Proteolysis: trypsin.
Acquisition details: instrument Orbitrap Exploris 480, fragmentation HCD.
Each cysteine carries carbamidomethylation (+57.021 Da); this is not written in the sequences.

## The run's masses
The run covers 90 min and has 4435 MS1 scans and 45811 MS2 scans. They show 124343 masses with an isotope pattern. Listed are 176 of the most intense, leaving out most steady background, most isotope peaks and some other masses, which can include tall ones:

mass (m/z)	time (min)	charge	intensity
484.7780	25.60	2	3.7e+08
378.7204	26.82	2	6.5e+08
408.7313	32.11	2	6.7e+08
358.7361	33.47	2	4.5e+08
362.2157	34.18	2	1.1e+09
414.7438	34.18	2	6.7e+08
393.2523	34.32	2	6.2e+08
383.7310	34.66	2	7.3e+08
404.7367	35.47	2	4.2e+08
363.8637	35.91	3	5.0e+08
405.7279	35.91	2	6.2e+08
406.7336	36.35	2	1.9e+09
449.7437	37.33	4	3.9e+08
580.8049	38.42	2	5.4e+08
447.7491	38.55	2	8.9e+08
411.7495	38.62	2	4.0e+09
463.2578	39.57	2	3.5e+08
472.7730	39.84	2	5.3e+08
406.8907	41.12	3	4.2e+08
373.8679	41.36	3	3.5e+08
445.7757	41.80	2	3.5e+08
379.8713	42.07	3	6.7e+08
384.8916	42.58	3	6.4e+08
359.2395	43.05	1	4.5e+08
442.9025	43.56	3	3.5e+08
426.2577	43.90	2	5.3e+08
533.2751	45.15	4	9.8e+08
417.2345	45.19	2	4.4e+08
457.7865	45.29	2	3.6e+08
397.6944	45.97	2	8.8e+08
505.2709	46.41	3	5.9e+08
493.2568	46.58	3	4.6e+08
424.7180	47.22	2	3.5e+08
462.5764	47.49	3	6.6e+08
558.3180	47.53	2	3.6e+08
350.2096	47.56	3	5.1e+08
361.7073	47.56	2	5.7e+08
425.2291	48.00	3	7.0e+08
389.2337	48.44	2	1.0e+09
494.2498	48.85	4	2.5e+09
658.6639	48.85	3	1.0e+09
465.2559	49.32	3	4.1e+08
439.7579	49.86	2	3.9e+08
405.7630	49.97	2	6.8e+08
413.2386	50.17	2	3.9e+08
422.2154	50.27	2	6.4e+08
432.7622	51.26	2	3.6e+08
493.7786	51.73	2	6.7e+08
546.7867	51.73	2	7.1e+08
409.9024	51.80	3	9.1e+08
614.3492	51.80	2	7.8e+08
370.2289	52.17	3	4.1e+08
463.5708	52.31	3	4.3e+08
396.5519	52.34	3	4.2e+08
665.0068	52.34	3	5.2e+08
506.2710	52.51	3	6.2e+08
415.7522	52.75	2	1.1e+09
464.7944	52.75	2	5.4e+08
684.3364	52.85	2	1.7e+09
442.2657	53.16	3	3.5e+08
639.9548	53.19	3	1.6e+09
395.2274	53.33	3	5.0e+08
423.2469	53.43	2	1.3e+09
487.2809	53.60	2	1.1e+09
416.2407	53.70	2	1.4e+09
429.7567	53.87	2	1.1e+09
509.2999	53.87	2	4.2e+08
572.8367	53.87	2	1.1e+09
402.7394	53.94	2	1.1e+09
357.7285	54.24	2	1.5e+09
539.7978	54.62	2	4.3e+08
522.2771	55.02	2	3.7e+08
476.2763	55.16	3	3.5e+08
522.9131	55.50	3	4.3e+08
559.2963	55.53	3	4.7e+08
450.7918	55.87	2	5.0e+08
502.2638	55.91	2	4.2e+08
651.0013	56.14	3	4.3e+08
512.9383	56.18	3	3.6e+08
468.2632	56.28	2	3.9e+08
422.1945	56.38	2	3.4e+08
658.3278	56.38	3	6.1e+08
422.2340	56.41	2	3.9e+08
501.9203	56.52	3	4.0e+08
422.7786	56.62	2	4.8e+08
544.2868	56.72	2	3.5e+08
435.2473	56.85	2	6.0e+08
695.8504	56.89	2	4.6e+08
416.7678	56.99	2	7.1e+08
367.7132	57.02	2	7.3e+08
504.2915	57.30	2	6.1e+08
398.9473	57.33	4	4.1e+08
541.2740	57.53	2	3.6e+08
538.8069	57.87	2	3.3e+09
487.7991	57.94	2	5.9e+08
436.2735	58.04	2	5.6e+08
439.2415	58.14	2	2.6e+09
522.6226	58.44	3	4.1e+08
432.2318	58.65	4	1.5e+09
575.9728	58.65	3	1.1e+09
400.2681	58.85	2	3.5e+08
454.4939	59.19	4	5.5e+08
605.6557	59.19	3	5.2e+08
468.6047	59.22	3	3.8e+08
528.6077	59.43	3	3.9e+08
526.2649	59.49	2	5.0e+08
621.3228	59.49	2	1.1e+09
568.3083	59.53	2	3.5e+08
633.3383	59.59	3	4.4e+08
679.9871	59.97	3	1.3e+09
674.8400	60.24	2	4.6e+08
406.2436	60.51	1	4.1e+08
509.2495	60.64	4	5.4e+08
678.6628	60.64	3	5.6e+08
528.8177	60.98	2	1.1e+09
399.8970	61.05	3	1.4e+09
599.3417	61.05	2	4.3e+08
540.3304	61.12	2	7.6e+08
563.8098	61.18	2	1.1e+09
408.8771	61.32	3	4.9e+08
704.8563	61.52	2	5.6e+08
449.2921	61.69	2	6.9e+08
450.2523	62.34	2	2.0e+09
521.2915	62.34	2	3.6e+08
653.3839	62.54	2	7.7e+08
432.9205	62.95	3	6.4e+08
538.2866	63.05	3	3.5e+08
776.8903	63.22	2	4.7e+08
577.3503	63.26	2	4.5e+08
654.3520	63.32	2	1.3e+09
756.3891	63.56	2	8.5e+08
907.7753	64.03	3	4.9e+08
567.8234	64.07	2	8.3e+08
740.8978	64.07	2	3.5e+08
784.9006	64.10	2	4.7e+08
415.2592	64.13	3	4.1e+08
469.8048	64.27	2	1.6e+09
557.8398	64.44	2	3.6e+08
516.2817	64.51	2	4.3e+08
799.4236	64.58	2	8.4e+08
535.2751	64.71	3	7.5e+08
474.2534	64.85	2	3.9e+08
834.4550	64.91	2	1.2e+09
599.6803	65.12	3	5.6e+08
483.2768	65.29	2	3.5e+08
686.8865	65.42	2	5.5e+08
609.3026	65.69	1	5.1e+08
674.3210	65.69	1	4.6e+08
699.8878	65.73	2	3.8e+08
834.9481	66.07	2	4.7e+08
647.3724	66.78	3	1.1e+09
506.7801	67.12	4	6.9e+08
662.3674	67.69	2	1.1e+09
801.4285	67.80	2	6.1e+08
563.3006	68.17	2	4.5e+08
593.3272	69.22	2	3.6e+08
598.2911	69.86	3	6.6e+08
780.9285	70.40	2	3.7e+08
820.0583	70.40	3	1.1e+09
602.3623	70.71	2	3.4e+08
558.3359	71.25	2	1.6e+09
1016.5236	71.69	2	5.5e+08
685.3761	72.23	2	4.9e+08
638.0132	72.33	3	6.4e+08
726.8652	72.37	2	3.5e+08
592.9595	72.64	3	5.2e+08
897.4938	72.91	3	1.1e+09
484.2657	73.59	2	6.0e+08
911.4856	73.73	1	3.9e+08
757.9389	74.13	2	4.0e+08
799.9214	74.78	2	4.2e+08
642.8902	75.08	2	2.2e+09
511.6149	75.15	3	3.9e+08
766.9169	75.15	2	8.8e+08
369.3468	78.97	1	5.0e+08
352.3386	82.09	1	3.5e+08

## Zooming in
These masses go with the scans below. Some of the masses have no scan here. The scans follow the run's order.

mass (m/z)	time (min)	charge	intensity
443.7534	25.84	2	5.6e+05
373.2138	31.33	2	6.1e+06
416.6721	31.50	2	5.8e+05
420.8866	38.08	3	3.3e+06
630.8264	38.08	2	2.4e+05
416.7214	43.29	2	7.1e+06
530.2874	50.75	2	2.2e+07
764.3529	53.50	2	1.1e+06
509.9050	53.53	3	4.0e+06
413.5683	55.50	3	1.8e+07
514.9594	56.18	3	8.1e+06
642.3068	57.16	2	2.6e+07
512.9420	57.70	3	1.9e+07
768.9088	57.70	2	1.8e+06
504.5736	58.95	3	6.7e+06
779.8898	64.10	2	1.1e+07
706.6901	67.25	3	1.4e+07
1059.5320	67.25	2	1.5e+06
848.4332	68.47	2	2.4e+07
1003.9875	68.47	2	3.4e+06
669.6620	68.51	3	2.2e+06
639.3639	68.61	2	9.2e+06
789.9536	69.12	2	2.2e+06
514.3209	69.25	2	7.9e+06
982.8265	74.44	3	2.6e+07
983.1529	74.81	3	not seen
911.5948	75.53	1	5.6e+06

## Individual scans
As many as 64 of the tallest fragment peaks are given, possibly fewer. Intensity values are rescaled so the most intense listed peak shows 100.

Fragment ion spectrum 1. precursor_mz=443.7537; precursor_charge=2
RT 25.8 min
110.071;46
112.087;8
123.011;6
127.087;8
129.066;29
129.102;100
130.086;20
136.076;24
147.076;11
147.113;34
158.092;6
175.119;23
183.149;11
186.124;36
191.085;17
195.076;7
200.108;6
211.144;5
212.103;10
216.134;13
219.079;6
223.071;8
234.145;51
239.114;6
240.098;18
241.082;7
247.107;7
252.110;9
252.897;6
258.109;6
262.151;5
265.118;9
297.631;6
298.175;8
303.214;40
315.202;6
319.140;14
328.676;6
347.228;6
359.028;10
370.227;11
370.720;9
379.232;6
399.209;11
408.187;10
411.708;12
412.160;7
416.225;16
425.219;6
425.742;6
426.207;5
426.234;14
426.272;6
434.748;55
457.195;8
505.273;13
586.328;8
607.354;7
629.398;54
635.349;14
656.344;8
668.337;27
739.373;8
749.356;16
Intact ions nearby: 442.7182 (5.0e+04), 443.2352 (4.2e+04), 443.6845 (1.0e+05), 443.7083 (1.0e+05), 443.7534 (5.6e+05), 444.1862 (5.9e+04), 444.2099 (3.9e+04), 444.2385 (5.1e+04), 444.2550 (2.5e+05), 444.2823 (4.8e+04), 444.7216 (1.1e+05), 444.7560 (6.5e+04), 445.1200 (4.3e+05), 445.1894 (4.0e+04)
Best hit: EQGKPISK
Match probability: 0.95
Identified fragments: 129.102 (y1-H2O); 130.086 (y1-NH3); 147.113 (y1); 216.134 (y2-H2O); 234.145 (y2); 240.098 (b2-H2O); 241.082 (b2-NH3); 258.109 (b2); 298.175 (internal-PIS); 315.202 (y6 2+); 347.228 (y3); 370.227 (y7-H2O 2+); 370.720 (y7-NH3 2+); 379.232 (y7 2+); 425.219 (b4-H2O); 426.272 (y4-H2O); 434.748 (precursor-H2O 2+); 629.398 (y6); 635.349 (b6-H2O)

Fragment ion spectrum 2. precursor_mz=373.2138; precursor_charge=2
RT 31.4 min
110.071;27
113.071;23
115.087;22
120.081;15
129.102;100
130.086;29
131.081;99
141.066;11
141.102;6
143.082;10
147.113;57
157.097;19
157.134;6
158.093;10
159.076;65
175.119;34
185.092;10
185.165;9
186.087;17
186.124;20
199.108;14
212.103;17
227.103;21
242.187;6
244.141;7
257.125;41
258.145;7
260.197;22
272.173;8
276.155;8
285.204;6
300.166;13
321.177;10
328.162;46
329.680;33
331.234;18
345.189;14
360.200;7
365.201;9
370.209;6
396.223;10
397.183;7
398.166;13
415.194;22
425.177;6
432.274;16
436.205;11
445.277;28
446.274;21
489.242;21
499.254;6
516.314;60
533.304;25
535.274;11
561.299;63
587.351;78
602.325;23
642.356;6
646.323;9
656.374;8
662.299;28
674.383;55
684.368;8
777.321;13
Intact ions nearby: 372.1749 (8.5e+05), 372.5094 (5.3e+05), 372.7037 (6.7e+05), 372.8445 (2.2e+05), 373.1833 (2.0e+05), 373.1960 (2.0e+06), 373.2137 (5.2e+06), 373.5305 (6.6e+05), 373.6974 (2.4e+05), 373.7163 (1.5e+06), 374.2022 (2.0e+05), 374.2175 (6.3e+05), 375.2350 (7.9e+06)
Best hit: ASAANAIK
Match probability: 0.99
Identified fragments: 115.087 (internal-AA-CO); 129.102 (y1-H2O); 130.086 (y1-NH3); 131.081 (a2); 141.066 (b2-H2O); 143.082 (internal-AA); 147.113 (y1); 158.093 (internal-AN-CO); 159.076 (b2); 186.087 (internal-AN); 212.103 (b3-H2O); 242.187 (y2-H2O); 257.125 (internal-AAN); 260.197 (y2); 328.162 (internal-AANA); 331.234 (y3); 370.209 (internal-ANAI); 397.183 (b5-H2O); 398.166 (b5-NH3); 415.194 (b5); 445.277 (y4); 516.314 (y5); 587.351 (y6); 656.374 (y7-H2O); 674.383 (y7)

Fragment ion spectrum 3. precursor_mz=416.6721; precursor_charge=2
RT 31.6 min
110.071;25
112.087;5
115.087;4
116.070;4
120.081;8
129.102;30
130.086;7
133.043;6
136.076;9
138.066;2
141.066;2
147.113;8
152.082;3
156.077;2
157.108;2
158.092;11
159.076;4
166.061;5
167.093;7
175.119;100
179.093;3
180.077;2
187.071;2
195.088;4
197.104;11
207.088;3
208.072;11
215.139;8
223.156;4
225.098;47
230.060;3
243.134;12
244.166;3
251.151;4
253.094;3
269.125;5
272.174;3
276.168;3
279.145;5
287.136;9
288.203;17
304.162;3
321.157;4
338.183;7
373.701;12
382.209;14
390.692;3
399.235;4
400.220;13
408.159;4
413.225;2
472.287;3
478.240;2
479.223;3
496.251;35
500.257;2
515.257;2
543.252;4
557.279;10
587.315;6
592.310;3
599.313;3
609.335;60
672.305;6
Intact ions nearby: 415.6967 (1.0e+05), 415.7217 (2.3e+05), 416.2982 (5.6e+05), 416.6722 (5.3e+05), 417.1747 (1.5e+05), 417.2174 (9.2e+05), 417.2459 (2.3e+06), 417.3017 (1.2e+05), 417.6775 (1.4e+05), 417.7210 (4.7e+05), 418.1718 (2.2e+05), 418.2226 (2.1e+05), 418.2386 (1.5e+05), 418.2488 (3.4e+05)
Best hit: CDGSHTR
Match probability: 0.99
Identified fragments: 110.071 (H immonium); 112.087 (R-NH3 immonium); 133.043 (a1); 157.108 (y1-H2O); 158.092 (y1-NH3); 175.119 (y1); 276.168 (y2); 279.145 (y5 2+); 408.159 (precursor-NH3 2+); 413.225 (y3); 500.257 (y4); 557.279 (y5); 672.305 (y6)

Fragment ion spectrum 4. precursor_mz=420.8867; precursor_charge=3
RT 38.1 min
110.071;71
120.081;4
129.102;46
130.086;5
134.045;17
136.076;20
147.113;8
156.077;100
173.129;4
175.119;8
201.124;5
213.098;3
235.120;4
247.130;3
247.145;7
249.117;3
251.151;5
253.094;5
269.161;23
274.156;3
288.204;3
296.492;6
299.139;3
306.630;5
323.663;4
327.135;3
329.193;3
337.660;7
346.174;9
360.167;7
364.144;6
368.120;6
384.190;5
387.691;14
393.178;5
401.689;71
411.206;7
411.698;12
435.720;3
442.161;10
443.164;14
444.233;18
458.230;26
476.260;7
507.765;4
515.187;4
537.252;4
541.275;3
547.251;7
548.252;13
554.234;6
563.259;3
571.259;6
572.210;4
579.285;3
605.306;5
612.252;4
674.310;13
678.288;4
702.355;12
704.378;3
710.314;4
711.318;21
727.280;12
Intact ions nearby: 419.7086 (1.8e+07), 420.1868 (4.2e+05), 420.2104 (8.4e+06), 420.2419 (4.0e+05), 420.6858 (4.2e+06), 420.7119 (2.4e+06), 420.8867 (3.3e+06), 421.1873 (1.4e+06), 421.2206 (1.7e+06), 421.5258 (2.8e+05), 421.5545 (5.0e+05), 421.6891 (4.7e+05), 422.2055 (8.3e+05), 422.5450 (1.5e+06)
Best hit: NRHEHQIVLD
Match probability: 0.99
Identified fragments: 110.071 (H immonium); 134.045 (y1); 247.130 (y2); 337.660 (b5 2+); 393.178 (b6-NH3 2+); 401.689 (b6 2+); 458.230 (b7 2+); 507.765 (b8 2+); 537.252 (b4); 674.310 (b5)

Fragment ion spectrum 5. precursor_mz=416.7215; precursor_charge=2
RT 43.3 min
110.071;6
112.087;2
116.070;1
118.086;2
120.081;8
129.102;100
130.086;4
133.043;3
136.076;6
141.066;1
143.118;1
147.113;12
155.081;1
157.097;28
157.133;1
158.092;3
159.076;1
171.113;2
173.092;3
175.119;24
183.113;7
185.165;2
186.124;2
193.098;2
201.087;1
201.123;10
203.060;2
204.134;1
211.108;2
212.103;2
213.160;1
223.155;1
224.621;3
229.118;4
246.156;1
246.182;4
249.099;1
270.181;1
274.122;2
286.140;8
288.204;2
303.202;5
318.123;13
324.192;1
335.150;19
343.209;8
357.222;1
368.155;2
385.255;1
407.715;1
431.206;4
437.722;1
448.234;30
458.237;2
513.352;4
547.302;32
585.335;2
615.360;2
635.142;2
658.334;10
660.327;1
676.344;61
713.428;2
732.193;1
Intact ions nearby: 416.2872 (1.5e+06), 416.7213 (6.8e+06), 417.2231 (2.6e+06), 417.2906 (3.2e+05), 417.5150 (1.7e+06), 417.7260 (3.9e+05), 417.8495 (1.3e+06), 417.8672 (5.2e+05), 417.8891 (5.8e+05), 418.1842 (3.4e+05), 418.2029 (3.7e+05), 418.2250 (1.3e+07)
Best hit: GVEVICR
Match probability: 0.80
Identified fragments: 112.087 (R-NH3 immonium); 129.102 (a2); 133.043 (C(cam) immonium); 157.097 (b2); 158.092 (y1-NH3); 175.119 (y1); 185.165 (internal-VI-CO); 201.123 (internal-VE-CO); 211.108 (internal-VE-H2O); 213.160 (internal-VI); 229.118 (internal-VE); 274.122 (internal-IC); 286.140 (b3); 318.123 (y2-NH3); 335.150 (y2); 407.715 (precursor-H2O 2+); 431.206 (y3-NH3); 448.234 (y3); 547.302 (y4); 676.344 (y5)

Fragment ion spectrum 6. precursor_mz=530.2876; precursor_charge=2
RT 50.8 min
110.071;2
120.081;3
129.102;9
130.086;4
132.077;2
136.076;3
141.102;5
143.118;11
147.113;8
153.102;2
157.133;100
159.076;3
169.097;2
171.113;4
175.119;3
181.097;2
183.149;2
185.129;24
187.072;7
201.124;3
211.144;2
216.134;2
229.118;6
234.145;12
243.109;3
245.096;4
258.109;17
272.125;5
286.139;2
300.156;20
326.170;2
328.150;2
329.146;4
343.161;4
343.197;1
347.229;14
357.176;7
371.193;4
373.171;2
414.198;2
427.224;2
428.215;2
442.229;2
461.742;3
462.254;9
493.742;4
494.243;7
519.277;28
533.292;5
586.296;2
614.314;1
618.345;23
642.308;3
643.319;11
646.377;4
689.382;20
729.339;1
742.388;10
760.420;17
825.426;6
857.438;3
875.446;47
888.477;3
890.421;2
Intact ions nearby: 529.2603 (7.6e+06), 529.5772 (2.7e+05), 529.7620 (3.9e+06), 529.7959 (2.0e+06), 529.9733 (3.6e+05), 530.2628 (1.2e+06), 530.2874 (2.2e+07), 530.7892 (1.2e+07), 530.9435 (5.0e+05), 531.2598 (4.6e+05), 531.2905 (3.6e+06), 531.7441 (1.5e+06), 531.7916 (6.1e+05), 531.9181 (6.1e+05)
Best hit: AIDAAVGDLSK
Match probability: 0.99
Identified fragments: 129.102 (y1-H2O); 130.086 (y1-NH3); 143.118 (internal-AV-CO); 147.113 (y1); 157.133 (a2); 159.076 (internal-DA-CO); 171.113 (internal-AV); 185.129 (b2); 187.072 (internal-DA); 201.124 (internal-LS); 216.134 (y2-H2O); 229.118 (internal-ID); 234.145 (y2); 258.109 (internal-DAA); 272.125 (internal-VGD); 286.139 (internal-GDL); 300.156 (b3); 343.161 (internal-AVGD); 343.197 (a4); 347.229 (y3); 357.176 (internal-DAAV); 371.193 (b4); 373.171 (internal-GDLS); 442.229 (b5); 462.254 (y4); 519.277 (y5); 618.345 (y6); 689.382 (y7); 760.420 (y8); 857.438 (y9-H2O); 875.446 (y9)

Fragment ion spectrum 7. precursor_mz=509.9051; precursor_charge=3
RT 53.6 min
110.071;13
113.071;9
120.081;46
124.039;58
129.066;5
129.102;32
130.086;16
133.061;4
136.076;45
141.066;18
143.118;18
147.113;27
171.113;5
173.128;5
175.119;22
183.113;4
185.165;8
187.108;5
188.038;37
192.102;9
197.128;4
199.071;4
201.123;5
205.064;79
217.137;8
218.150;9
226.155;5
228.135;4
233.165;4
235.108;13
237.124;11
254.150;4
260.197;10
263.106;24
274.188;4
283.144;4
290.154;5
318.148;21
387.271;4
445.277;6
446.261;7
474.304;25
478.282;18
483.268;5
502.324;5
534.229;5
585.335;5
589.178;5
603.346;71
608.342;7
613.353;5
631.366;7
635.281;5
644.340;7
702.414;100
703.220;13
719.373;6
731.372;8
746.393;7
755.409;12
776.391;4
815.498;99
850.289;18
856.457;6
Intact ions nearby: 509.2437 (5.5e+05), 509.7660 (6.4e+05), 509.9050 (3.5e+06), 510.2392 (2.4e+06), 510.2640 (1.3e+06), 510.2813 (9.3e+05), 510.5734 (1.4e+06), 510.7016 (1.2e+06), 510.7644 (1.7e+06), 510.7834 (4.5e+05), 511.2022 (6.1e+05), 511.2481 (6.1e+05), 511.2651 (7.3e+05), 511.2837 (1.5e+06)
Best hit: DFRDM[+15.9949]TDEELLK
Match probability: 0.99
Identified fragments: 120.081 (F immonium); 129.102 (y1-H2O); 130.086 (y1-NH3); 147.113 (y1); 235.108 (a2); 260.197 (y2); 502.324 (y4); 534.229 (b4); 613.353 (y5-H2O); 631.366 (y5); 746.393 (y6)
Likely co-fragmented peptide: GM[+15.9949]IVESLVR/2 at m/z 510.28, with 175.119 (y1); 205.064 (b2); 274.188 (y2); 318.148 (b3); 387.271 (y3); 474.304 (y4); 603.346 (y5); 702.414 (y6); 815.498 (y7)

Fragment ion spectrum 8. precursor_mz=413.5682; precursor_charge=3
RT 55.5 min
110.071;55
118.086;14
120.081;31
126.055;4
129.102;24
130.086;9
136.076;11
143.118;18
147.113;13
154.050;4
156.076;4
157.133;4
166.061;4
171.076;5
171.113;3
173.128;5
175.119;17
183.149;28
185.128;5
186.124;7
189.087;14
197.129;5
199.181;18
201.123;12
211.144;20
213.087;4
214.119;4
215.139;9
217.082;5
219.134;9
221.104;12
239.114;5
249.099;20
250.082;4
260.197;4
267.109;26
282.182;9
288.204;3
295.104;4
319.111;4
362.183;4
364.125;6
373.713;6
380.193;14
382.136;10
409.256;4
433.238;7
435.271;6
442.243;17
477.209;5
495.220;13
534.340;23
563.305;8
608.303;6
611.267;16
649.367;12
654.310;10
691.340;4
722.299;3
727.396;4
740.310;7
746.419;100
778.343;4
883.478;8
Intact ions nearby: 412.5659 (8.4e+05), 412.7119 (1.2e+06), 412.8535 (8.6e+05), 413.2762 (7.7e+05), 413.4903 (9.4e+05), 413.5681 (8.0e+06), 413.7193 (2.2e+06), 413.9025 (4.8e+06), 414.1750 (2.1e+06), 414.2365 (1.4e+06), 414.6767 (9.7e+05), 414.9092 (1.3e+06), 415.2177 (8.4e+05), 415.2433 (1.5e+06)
Best hit: IIEHPDVFLR
Match probability: 0.99
Identified fragments: 110.071 (H immonium); 120.081 (F immonium); 175.119 (y1); 199.181 (a2); 213.087 (internal-PD); 239.114 (internal-EH-CO); 249.099 (internal-EH-H2O); 267.109 (internal-EH); 288.204 (y2); 362.183 (internal-IEH-H2O); 373.713 (y6 2+); 380.193 (internal-IEH); 433.238 (y7-H2O 2+); 435.271 (y3); 442.243 (y7 2+); 534.340 (y4); 563.305 (y9 2+); 649.367 (y5); 746.419 (y6); 883.478 (y7)

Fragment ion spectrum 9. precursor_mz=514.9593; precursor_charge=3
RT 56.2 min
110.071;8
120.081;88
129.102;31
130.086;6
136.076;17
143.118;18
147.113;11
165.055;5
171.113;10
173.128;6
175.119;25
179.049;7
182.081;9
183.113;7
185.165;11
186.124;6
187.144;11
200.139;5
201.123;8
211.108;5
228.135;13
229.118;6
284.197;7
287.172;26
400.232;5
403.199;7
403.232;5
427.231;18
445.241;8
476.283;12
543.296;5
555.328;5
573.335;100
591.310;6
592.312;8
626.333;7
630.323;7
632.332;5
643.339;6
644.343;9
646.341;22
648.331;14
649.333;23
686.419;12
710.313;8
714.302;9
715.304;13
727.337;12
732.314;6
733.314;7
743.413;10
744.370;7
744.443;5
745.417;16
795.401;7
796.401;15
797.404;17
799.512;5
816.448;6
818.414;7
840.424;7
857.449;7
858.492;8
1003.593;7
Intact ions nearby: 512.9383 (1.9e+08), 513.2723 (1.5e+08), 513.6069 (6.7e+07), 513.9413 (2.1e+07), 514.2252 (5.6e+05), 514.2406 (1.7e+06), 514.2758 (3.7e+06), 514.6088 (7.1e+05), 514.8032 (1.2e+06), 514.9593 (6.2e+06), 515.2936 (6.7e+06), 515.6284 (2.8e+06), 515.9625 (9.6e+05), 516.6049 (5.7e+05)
Best hit: LNNPTGFIIPGSGKK
Match probability: 0.99
Identified fragments: 120.081 (F immonium); 129.102 (y1-H2O); 130.086 (y1-NH3); 147.113 (y1); 186.124 (internal-GK); 200.139 (a2); 211.108 (b2-NH3); 228.135 (b2); 287.172 (y6 2+); 403.199 (internal-PTGF); 427.231 (internal-PGSGK); 476.283 (y5); 555.328 (y6-H2O); 573.335 (y6); 686.419 (y7); 727.337 (b7-NH3); 744.370 (b7); 840.424 (b8-NH3); 857.449 (b8); 1003.593 (y10)

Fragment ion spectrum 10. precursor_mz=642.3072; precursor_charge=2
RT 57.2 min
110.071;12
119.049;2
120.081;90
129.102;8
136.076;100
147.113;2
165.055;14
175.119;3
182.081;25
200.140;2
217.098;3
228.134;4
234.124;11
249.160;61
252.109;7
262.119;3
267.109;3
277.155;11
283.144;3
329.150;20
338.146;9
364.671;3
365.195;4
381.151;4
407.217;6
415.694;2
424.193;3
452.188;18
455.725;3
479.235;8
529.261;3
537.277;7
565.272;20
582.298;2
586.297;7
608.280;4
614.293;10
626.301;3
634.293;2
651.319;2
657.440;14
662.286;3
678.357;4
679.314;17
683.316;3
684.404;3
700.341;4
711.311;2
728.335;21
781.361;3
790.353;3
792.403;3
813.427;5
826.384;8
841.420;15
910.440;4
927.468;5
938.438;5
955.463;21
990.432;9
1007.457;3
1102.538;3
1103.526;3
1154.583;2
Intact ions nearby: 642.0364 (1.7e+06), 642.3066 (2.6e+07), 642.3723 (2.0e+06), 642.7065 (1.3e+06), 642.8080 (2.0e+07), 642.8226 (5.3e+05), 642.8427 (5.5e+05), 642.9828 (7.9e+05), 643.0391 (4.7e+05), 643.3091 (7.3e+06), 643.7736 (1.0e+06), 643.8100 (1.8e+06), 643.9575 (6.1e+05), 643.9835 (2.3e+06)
Best hit: YIAEHNINFY
Match probability: 0.99
Identified fragments: 110.071 (H immonium); 120.081 (F immonium); 136.076 (Y immonium); 182.081 (y1); 200.140 (internal-NI-CO); 228.134 (internal-NI); 234.124 (internal-NF-CO); 249.160 (a2); 252.109 (internal-HN); 262.119 (internal-NF); 267.109 (internal-EH); 277.155 (b2); 329.150 (y2); 338.146 (internal-AEH); 364.671 (b6 2+); 365.195 (internal-HNI); 381.151 (internal-EHN); 452.188 (internal-AEHN); 479.235 (internal-HNIN); 586.297 (a5); 614.293 (b5); 700.341 (a6); 711.311 (b6-NH3); 728.335 (b6); 790.353 (y6-NH3); 813.427 (a7); 841.420 (b7); 927.468 (a8); 938.438 (b8-NH3); 955.463 (b8); 990.432 (y8-NH3); 1007.457 (y8); 1102.538 (b9)

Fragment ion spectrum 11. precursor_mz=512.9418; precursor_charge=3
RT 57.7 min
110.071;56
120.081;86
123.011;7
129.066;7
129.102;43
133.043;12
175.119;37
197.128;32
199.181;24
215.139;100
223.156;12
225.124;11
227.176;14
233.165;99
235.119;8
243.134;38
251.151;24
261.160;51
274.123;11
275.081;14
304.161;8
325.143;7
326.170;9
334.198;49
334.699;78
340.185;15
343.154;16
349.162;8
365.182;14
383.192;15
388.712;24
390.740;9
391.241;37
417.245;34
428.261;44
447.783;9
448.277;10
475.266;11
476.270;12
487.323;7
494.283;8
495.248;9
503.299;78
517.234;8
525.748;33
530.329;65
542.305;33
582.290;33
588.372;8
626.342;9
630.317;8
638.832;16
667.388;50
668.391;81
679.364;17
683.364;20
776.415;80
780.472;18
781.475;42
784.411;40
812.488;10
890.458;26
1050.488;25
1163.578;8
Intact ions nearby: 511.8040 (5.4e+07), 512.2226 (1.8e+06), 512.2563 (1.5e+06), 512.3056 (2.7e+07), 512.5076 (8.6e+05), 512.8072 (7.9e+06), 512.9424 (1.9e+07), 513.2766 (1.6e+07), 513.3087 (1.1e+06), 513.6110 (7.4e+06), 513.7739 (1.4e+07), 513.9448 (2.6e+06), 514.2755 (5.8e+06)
Best hit: LFILCNPHNPVGR
Match probability: 0.99
Identified fragments: 110.071 (H immonium); 120.081 (F immonium); 133.043 (C(cam) immonium); 175.119 (y1); 233.165 (a2); 261.160 (b2); 340.185 (y6 2+); 349.162 (internal-NPH); 388.712 (y7 2+); 428.261 (y4); 487.323 (b4); 517.234 (y9-NH3 2+); 525.748 (y9 2+); 542.305 (y5); 582.290 (y10 2+); 630.317 (y11-NH3 2+); 638.832 (y11 2+); 679.364 (y6); 776.415 (y7); 890.458 (y8); 1050.488 (y9); 1163.578 (y10)
Likely co-fragmented peptide: ELLHLLER/2 at m/z 511.80, with 243.134 (b2); 304.161 (y2); 417.245 (y3); 530.329 (y4); 667.388 (y5); 780.472 (y6)

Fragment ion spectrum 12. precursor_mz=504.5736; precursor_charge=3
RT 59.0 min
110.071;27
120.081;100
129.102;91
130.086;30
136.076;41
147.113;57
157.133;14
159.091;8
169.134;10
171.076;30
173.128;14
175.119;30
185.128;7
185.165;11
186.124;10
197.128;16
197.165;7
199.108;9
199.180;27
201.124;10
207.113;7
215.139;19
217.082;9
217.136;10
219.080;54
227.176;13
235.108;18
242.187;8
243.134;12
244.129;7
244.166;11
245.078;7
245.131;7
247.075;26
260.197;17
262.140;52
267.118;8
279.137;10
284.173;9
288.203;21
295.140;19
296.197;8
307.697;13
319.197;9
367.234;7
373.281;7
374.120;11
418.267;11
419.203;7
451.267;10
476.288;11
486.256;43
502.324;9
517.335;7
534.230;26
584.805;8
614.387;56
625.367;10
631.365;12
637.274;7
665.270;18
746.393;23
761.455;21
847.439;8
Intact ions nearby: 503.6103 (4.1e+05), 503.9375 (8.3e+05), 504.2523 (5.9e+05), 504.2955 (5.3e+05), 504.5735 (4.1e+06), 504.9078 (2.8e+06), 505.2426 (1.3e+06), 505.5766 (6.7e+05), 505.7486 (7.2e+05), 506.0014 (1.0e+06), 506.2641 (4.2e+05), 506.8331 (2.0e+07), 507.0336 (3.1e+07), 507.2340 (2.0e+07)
Against scan 7, this peptide measures about 15.99 Da lighter. Recurring here: scan 7's b4, y1, y2, y4, y5 and y6.
Best hit: DFRDMTDEELLK
Match probability: 0.99
Identified fragments: 120.081 (F immonium); 129.102 (y1-H2O); 130.086 (y1-NH3); 147.113 (y1); 235.108 (a2); 242.187 (y2-H2O); 260.197 (y2); 373.281 (y3); 374.120 (internal-DEE); 419.203 (b3); 502.324 (y4); 534.230 (b4); 631.365 (y5); 637.274 (a5); 665.270 (b5); 746.393 (y6); 847.439 (y7)
Likely co-fragmented peptide: DMFPVVATK/2 at m/z 504.27, with 247.075 (b2); 319.197 (y3); 418.267 (y4); 517.335 (y5); 614.387 (y6); 761.455 (y7)

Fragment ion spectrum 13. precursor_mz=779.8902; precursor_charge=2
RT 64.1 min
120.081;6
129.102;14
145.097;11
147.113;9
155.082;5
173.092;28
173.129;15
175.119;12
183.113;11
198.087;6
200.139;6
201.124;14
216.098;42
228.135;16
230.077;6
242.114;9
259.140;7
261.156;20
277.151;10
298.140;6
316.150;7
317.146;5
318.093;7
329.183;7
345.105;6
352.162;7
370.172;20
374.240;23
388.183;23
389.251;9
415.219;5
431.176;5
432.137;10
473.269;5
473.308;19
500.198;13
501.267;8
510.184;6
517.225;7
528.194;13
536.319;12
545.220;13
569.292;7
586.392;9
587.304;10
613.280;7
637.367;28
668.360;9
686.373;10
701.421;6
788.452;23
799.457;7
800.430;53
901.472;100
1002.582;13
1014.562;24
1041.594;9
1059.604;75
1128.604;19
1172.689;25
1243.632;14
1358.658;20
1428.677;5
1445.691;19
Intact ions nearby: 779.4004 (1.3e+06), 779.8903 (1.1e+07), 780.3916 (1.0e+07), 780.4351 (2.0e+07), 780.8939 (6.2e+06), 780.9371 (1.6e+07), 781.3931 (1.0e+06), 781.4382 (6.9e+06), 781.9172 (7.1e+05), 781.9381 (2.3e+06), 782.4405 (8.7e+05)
Best hit: ISDDNLTYTFTLR
Match probability: 0.99
Identified fragments: 120.081 (F immonium); 173.129 (a2); 175.119 (y1); 183.113 (b2-H2O); 200.139 (internal-NL-CO); 201.124 (b2); 228.135 (internal-NL); 230.077 (internal-DN); 298.140 (b3-H2O); 316.150 (b3); 318.093 (internal-SDD); 329.183 (internal-NLT); 345.105 (internal-DDN); 389.251 (y3); 431.176 (b4); 432.137 (internal-SDDN); 517.225 (a5); 528.194 (b5-NH3); 536.319 (y4); 545.220 (b5); 637.367 (y5); 800.430 (y6); 901.472 (y7); 1014.562 (y8); 1128.604 (y9); 1243.632 (y10); 1358.658 (y11); 1445.691 (y12)

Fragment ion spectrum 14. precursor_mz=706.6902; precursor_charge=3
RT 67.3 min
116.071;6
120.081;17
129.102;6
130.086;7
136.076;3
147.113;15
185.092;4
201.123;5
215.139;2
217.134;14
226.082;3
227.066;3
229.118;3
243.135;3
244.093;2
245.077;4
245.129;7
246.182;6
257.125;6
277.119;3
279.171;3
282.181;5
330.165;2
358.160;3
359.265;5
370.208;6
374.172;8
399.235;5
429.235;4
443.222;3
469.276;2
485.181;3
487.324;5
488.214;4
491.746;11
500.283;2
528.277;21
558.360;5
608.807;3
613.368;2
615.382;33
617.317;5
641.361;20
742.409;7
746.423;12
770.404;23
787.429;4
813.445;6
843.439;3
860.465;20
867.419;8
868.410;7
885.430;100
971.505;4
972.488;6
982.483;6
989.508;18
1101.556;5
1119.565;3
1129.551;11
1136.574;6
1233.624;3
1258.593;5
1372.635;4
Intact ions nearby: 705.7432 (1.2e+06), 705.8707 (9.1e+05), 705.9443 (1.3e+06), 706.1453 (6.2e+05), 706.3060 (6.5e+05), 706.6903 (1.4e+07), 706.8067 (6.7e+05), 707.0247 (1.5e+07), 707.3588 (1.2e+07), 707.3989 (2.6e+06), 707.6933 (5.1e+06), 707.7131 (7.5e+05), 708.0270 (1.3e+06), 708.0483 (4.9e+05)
Best hit: REIELEDPFENMGAQLVK
Match probability: 0.99
Identified fragments: 120.081 (F immonium); 129.102 (y1-H2O); 130.086 (y1-NH3); 147.113 (y1); 215.139 (internal-EI-CO); 217.134 (internal-PF-CO); 226.082 (internal-EN-H2O); 227.066 (internal-ED-H2O); 243.135 (internal-EI); 244.093 (internal-EN); 245.077 (internal-ED); 245.129 (internal-PF); 246.182 (y2); 257.125 (internal-GAQ); 277.119 (internal-FE); 358.160 (internal-LED); 359.265 (y3); 370.208 (internal-GAQL); 374.172 (internal-PFE); 399.235 (b3); 443.222 (b7 2+); 487.324 (y4); 488.214 (internal-PFEN); 491.746 (b8 2+); 500.283 (a4); 528.277 (b4); 558.360 (y5); 608.807 (y11-NH3 2+); 613.368 (a5); 615.382 (y6); 617.317 (y11 2+); 641.361 (b5); 742.409 (a6); 746.423 (y7); 770.404 (b6); 843.439 (y8-NH3); 860.465 (y8); 867.419 (b7-H2O); 868.410 (b7-NH3); 885.430 (b7); 971.505 (y9-H2O); 972.488 (y9-NH3); 982.483 (b8); 989.508 (y9); 1101.556 (a9); 1129.551 (b9); 1136.574 (y10); 1233.624 (y11); 1258.593 (b10); 1372.635 (b11)

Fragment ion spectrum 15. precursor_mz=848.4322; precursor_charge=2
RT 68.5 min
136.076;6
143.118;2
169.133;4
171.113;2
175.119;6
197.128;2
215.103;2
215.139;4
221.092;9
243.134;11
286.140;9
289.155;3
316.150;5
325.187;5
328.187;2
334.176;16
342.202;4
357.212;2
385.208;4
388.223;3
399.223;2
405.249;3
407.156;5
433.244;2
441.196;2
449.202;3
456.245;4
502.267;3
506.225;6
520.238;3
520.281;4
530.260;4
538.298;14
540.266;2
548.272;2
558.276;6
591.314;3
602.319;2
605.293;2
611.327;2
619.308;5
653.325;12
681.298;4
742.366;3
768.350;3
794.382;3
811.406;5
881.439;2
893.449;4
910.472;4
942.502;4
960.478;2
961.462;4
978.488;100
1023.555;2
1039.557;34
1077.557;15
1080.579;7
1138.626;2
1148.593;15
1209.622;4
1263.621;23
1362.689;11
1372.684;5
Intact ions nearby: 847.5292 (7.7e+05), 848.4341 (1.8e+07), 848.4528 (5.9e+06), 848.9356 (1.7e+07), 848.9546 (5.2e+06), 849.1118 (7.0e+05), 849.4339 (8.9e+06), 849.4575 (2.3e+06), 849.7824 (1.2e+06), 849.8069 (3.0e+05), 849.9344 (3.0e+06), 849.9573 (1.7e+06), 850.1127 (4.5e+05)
Best hit: YGIVDAVPLDDSLYR
Match probability: 0.99
Identified fragments: 136.076 (Y immonium); 143.118 (internal-GI-CO); 169.133 (internal-VP-CO); 171.113 (internal-GI); 175.119 (y1); 197.128 (internal-VP); 215.103 (internal-VD); 221.092 (b2); 286.140 (internal-VDA); 316.150 (internal-DSL); 328.187 (internal-IVD); 334.176 (b3); 385.208 (internal-GIVD); 399.223 (internal-IVDA); 405.249 (a4); 433.244 (b4); 441.196 (internal-PLDD); 530.260 (b5-H2O); 538.298 (y4); 548.272 (b5); 591.314 (a6); 619.308 (b6); 653.325 (y5); 768.350 (y6); 881.439 (y7); 960.478 (y8-H2O); 961.462 (y8-NH3); 978.488 (y8); 1077.557 (y9); 1148.593 (y10); 1263.621 (y11); 1362.689 (y12)

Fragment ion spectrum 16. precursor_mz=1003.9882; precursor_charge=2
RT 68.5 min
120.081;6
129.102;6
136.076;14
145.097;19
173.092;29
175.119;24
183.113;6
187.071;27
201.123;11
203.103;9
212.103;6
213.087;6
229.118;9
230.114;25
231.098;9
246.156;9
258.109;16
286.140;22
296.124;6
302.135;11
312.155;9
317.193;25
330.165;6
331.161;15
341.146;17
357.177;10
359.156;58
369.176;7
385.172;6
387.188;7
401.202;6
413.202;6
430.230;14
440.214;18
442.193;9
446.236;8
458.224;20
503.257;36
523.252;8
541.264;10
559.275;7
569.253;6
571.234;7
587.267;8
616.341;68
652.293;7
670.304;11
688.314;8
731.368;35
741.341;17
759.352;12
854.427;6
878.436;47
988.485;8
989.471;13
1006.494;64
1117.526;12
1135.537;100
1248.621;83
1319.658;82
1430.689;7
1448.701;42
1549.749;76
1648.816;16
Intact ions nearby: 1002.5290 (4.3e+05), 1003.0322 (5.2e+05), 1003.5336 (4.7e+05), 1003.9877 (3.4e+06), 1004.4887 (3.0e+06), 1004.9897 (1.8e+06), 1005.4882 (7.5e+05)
Best hit: TAGEVTEALEQFDLGEAAR
Match probability: 0.99
Identified fragments: 120.081 (F immonium); 145.097 (a2); 173.092 (b2); 175.119 (y1); 183.113 (internal-VT-H2O); 187.071 (internal-GE); 201.123 (internal-VT); 203.103 (internal-TE-CO); 212.103 (b3-H2O); 213.087 (internal-TE-H2O); 229.118 (internal-EV); 230.114 (b3); 231.098 (internal-TE); 246.156 (y2); 258.109 (internal-EQ); 286.140 (internal-GEV); 302.135 (internal-TEA); 312.155 (internal-EVT-H2O); 317.193 (y3); 330.165 (internal-EVT); 331.161 (a4); 341.146 (b4-H2O); 357.177 (internal-AGEV); 359.156 (b4); 387.188 (internal-GEVT); 401.202 (internal-VTEA); 430.230 (a5); 440.214 (b5-H2O); 446.236 (y4); 458.224 (b5); 503.257 (y5); 541.264 (b6-H2O); 559.275 (b6); 616.341 (y6); 670.304 (b7-H2O); 688.314 (b7); 731.368 (y7); 741.341 (b8-H2O); 759.352 (b8); 854.427 (b9-H2O); 878.436 (y8); 988.485 (y9-H2O); 989.471 (y9-NH3); 1006.494 (y9); 1117.526 (y10-H2O); 1135.537 (y10); 1248.621 (y11); 1319.658 (y12); 1430.689 (y13-H2O); 1448.701 (y13); 1549.749 (y14); 1648.816 (y15)

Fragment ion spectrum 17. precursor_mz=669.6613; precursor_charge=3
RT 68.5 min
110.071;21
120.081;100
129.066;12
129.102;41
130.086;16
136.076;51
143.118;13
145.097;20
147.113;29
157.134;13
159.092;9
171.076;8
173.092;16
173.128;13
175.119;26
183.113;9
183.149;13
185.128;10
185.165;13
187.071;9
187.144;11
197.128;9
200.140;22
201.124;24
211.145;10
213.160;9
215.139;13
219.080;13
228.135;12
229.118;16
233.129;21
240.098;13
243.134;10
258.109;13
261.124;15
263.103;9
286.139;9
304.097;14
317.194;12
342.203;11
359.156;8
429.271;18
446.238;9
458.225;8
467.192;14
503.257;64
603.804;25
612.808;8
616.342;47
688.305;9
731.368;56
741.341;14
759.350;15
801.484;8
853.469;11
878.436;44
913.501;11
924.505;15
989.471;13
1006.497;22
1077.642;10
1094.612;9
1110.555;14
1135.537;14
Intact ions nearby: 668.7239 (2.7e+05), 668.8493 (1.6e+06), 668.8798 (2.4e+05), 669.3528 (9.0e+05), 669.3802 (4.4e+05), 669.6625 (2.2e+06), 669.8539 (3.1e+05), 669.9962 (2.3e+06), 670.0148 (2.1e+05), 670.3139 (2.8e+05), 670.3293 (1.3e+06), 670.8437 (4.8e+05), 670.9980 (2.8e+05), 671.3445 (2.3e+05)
Same neutral mass as scan 16, at another charge and at about the same time. Shared peaks include that scan's y3, y4, y5, y6, y7, y8, y9 and y10.
Best hit: TAGEVTEALEQFDLGEAAR
Match probability: 0.99
Identified fragments: 120.081 (F immonium); 129.066 (internal-AG); 145.097 (a2); 157.134 (internal-AL-CO); 173.092 (b2); 173.128 (internal-VT-CO); 175.119 (y1); 183.113 (internal-VT-H2O); 185.128 (internal-AL); 187.071 (internal-GE); 201.124 (internal-VT); 215.139 (internal-LE-CO); 229.118 (internal-EV); 240.098 (internal-EQ-H2O); 243.134 (internal-LE); 258.109 (internal-EQ); 263.103 (internal-FD); 286.139 (internal-GEV); 317.194 (y3); 359.156 (b4); 446.238 (y4); 458.225 (b5); 503.257 (y5); 616.342 (y6); 731.368 (y7); 741.341 (b8-H2O); 759.350 (b8); 878.436 (y8); 989.471 (y9-NH3); 1006.497 (y9); 1135.537 (y10)

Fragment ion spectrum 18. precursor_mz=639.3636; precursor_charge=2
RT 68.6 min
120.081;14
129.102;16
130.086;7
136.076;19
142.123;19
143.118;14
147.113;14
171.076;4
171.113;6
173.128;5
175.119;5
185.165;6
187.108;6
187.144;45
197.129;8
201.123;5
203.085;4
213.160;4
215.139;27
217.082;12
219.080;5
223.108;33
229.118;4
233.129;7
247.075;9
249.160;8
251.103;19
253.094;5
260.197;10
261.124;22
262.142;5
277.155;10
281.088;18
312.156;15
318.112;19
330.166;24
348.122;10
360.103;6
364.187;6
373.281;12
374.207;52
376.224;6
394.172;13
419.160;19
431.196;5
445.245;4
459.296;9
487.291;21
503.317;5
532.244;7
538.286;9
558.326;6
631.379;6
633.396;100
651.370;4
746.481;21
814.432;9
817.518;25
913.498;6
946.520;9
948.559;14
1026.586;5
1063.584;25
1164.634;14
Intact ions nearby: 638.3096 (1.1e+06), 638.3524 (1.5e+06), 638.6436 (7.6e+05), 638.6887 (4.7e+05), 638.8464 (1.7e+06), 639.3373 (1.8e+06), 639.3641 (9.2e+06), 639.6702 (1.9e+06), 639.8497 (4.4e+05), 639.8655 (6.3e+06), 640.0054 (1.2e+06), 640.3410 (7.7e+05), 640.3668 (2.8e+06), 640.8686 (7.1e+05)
Best hit: ITDMAIPYLIK
Match probability: 0.99
Identified fragments: 129.102 (y1-H2O); 130.086 (y1-NH3); 136.076 (Y immonium); 147.113 (y1); 187.144 (a2); 197.129 (b2-H2O); 203.085 (internal-MA); 215.139 (b2); 217.082 (internal-TD); 219.080 (internal-DM-CO); 233.129 (internal-PY-CO); 247.075 (internal-DM); 249.160 (internal-YL-CO); 260.197 (y2); 261.124 (internal-PY); 277.155 (internal-YL); 312.156 (b3-H2O); 318.112 (internal-DMA); 330.166 (b3); 348.122 (internal-TDM); 373.281 (y3); 374.207 (internal-IPY); 419.160 (internal-TDMA); 431.196 (internal-DMAI); 445.245 (internal-AIPY); 487.291 (internal-IPYL); 532.244 (b5); 633.396 (y5); 746.481 (y6); 817.518 (y7); 948.559 (y8); 1063.584 (y9); 1164.634 (y10)

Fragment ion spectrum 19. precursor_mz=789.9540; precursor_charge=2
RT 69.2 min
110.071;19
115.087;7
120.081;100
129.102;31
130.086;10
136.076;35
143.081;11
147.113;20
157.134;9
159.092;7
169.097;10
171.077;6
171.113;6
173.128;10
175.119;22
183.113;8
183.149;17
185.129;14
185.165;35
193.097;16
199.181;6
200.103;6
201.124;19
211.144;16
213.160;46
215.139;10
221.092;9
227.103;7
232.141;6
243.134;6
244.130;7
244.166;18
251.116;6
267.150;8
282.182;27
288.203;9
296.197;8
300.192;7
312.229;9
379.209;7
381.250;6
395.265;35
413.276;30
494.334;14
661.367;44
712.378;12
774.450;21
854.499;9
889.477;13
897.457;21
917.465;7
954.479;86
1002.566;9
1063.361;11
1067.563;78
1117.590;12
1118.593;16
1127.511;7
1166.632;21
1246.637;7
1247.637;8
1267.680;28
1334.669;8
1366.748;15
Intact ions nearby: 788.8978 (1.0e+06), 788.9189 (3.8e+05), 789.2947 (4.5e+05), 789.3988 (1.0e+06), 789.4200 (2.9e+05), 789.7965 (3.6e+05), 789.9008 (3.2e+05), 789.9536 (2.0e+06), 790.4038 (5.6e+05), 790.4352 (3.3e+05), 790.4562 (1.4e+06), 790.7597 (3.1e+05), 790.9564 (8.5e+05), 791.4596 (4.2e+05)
Best hit: IVVTVIGGQGYIFGR
Match probability: 0.99
Identified fragments: 120.081 (F immonium); 136.076 (Y immonium); 171.113 (internal-IG); 173.128 (internal-VT-CO); 175.119 (y1); 183.113 (internal-VT-H2O); 185.165 (a2); 193.097 (internal-GY-CO); 201.124 (internal-VT); 213.160 (b2); 221.092 (internal-GY); 232.141 (y2); 282.182 (internal-VVT-H2O); 300.192 (internal-VVT); 312.229 (b3); 379.209 (y3); 395.265 (b4-H2O); 413.276 (b4); 494.334 (b5-H2O); 712.378 (y6); 897.457 (y8); 954.479 (y9); 1067.563 (y10); 1166.632 (y11); 1267.680 (y12); 1366.748 (y13)

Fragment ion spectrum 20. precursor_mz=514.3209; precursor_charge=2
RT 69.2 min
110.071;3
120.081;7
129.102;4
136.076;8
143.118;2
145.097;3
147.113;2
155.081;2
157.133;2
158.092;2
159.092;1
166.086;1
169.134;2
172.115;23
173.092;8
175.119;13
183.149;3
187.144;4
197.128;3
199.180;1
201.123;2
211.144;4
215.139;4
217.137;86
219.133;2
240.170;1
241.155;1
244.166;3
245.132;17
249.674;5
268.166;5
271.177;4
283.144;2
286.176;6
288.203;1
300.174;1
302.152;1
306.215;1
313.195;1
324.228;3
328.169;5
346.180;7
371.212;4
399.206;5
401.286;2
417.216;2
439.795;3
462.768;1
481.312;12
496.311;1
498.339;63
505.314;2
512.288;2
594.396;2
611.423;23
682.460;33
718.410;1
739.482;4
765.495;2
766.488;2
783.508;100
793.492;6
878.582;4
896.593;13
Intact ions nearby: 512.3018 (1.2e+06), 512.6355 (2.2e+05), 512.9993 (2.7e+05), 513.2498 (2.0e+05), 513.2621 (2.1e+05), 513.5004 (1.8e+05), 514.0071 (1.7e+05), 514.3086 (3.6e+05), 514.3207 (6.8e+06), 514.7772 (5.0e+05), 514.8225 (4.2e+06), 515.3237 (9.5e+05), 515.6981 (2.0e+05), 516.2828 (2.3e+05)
Best hit: MLTALPLLR
Match probability: 0.99
Identified fragments: 145.097 (internal-TA-CO); 155.081 (internal-TA-H2O); 158.092 (y1-NH3); 173.092 (internal-TA); 175.119 (y1); 183.149 (internal-LP-CO); 187.144 (internal-LT-CO); 197.128 (internal-LT-H2O); 211.144 (internal-LP); 215.139 (internal-LT); 217.137 (a2); 245.132 (b2); 249.674 (y4 2+); 268.166 (internal-LTA-H2O); 271.177 (y2-NH3); 286.176 (internal-LTA); 288.203 (y2); 306.215 (y5 2+); 324.228 (internal-LPL); 328.169 (b3-H2O); 346.180 (b3); 399.206 (b4-H2O); 401.286 (y3); 417.216 (b4); 439.795 (y8-H2O 2+); 481.312 (y4-NH3); 498.339 (y4); 505.314 (precursor-H2O 2+); 512.288 (b5-H2O); 594.396 (y5-NH3); 611.423 (y5); 682.460 (y6); 765.495 (y7-H2O); 766.488 (y7-NH3); 783.508 (y7); 878.582 (y8-H2O); 896.593 (y8)

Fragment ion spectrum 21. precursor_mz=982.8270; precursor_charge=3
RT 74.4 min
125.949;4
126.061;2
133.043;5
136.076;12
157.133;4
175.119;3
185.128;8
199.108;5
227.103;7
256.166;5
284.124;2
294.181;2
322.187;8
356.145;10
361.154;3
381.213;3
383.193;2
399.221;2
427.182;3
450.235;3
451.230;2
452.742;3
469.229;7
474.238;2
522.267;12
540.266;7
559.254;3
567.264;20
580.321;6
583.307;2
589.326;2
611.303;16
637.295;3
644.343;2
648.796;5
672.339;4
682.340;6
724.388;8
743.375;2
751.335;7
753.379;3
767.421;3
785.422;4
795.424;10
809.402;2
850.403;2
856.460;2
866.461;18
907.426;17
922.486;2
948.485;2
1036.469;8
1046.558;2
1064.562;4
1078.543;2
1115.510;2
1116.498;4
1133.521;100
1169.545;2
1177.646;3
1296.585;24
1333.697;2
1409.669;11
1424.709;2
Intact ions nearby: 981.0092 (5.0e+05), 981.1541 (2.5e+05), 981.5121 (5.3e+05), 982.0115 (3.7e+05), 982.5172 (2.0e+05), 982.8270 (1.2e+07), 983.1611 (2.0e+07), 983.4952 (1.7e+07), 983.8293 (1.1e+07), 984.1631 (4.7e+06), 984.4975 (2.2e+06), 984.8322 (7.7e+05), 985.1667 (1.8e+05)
Best hit: ALAPEEIAAPTLSCILYPEGVNDAEFR
Match probability: 0.99
Identified fragments: 133.043 (C(cam) immonium); 136.076 (Y immonium); 157.133 (a2); 175.119 (y1); 185.128 (b2); 199.108 (internal-PT); 227.103 (internal-PE); 256.166 (b3); 284.124 (internal-PEG); 322.187 (y2); 356.145 (internal-PEE); 361.154 (internal-LSC); 383.193 (internal-PEGV); 399.221 (internal-PTLS); 427.182 (internal-APEE); 451.230 (y3); 469.229 (internal-PEEI); 474.238 (internal-LSCI); 522.267 (y4); 540.266 (internal-PEEIA); 559.254 (internal-PTLSC); 567.264 (y10 2+); 583.307 (a6); 611.303 (b6); 637.295 (y5); 648.796 (y11 2+); 672.339 (internal-PTLSCI); 724.388 (b7); 751.335 (y6); 795.424 (b8); 850.403 (y7); 866.461 (b9); 907.426 (y8); 1036.469 (y9); 1046.558 (b11-H2O); 1064.562 (b11); 1115.510 (y10-H2O); 1116.498 (y10-NH3); 1133.521 (y10); 1177.646 (b12); 1296.585 (y11); 1409.669 (y12); 1424.709 (b14)

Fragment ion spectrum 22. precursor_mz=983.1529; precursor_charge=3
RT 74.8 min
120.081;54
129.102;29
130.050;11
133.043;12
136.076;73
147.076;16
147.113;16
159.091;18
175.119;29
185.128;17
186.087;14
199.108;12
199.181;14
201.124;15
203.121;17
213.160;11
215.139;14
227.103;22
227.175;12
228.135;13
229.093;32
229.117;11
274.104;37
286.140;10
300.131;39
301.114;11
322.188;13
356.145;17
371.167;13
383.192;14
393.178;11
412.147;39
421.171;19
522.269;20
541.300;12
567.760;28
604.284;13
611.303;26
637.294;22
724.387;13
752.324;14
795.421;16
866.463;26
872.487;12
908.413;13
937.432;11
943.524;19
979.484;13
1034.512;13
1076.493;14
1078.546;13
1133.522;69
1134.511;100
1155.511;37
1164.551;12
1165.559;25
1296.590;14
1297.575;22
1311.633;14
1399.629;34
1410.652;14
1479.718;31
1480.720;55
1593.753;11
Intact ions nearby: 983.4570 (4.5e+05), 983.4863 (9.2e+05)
Relative to scan 21, this peptide measures about 0.98 Da heavier. The peaks in common include scan 21's b6, b7, b8, b9, y1, y2, y4 and y5. Moved by the same mass, divided by the ion's charge: scan 21's y6 to 752.324, y8 to 908.413, y10 to 1134.511, y10 2+ to 567.760, y11 to 1297.575.
Best hit: ALAPEEIAAPTLSCILYPEGVN[+0.9840]DAEFR
Match probability: 0.99
Identified fragments: 120.081 (F immonium); 133.043 (C(cam) immonium); 136.076 (Y immonium); 175.119 (y1); 185.128 (b2); 286.140 (internal-EGV); 322.188 (y2); 356.145 (internal-PEE); 383.192 (internal-PEGV); 522.269 (y4); 567.760 (y10 2+); 611.303 (b6); 637.294 (y5); 724.387 (b7); 752.324 (y6); 795.421 (b8); 866.463 (b9); 908.413 (y8); 1134.511 (y10); 1297.575 (y11); 1410.652 (y12)

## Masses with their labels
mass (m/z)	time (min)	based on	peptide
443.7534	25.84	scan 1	EQGKPISK
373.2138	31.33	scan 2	ASAANAIK
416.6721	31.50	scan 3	CDGSHTR
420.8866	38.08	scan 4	NRHEHQIVLD
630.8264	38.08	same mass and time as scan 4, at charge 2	NRHEHQIVLD
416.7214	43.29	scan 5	GVEVICR (uncertain)
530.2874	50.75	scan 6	AIDAAVGDLSK
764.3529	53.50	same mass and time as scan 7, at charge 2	DFRDM[+15.9949]TDEELLK
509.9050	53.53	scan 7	DFRDM[+15.9949]TDEELLK
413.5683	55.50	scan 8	IIEHPDVFLR
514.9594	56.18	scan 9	LNNPTGFIIPGSGKK
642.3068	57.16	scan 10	YIAEHNINFY
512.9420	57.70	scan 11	LFILCNPHNPVGR
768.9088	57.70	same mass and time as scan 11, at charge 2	LFILCNPHNPVGR
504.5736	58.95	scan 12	DFRDMTDEELLK
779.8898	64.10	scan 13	ISDDNLTYTFTLR
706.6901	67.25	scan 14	REIELEDPFENMGAQLVK
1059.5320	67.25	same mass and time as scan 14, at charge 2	REIELEDPFENMGAQLVK
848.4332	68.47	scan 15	YGIVDAVPLDDSLYR
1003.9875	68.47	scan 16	TAGEVTEALEQFDLGEAAR
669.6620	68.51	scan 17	TAGEVTEALEQFDLGEAAR
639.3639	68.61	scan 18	ITDMAIPYLIK
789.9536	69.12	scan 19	IVVTVIGGQGYIFGR
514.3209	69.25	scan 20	MLTALPLLR
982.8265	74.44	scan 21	ALAPEEIAAPTLSCILYPEGVNDAEFR
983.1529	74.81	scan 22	ALAPEEIAAPTLSCILYPEGVN[+0.9840]DAEFR
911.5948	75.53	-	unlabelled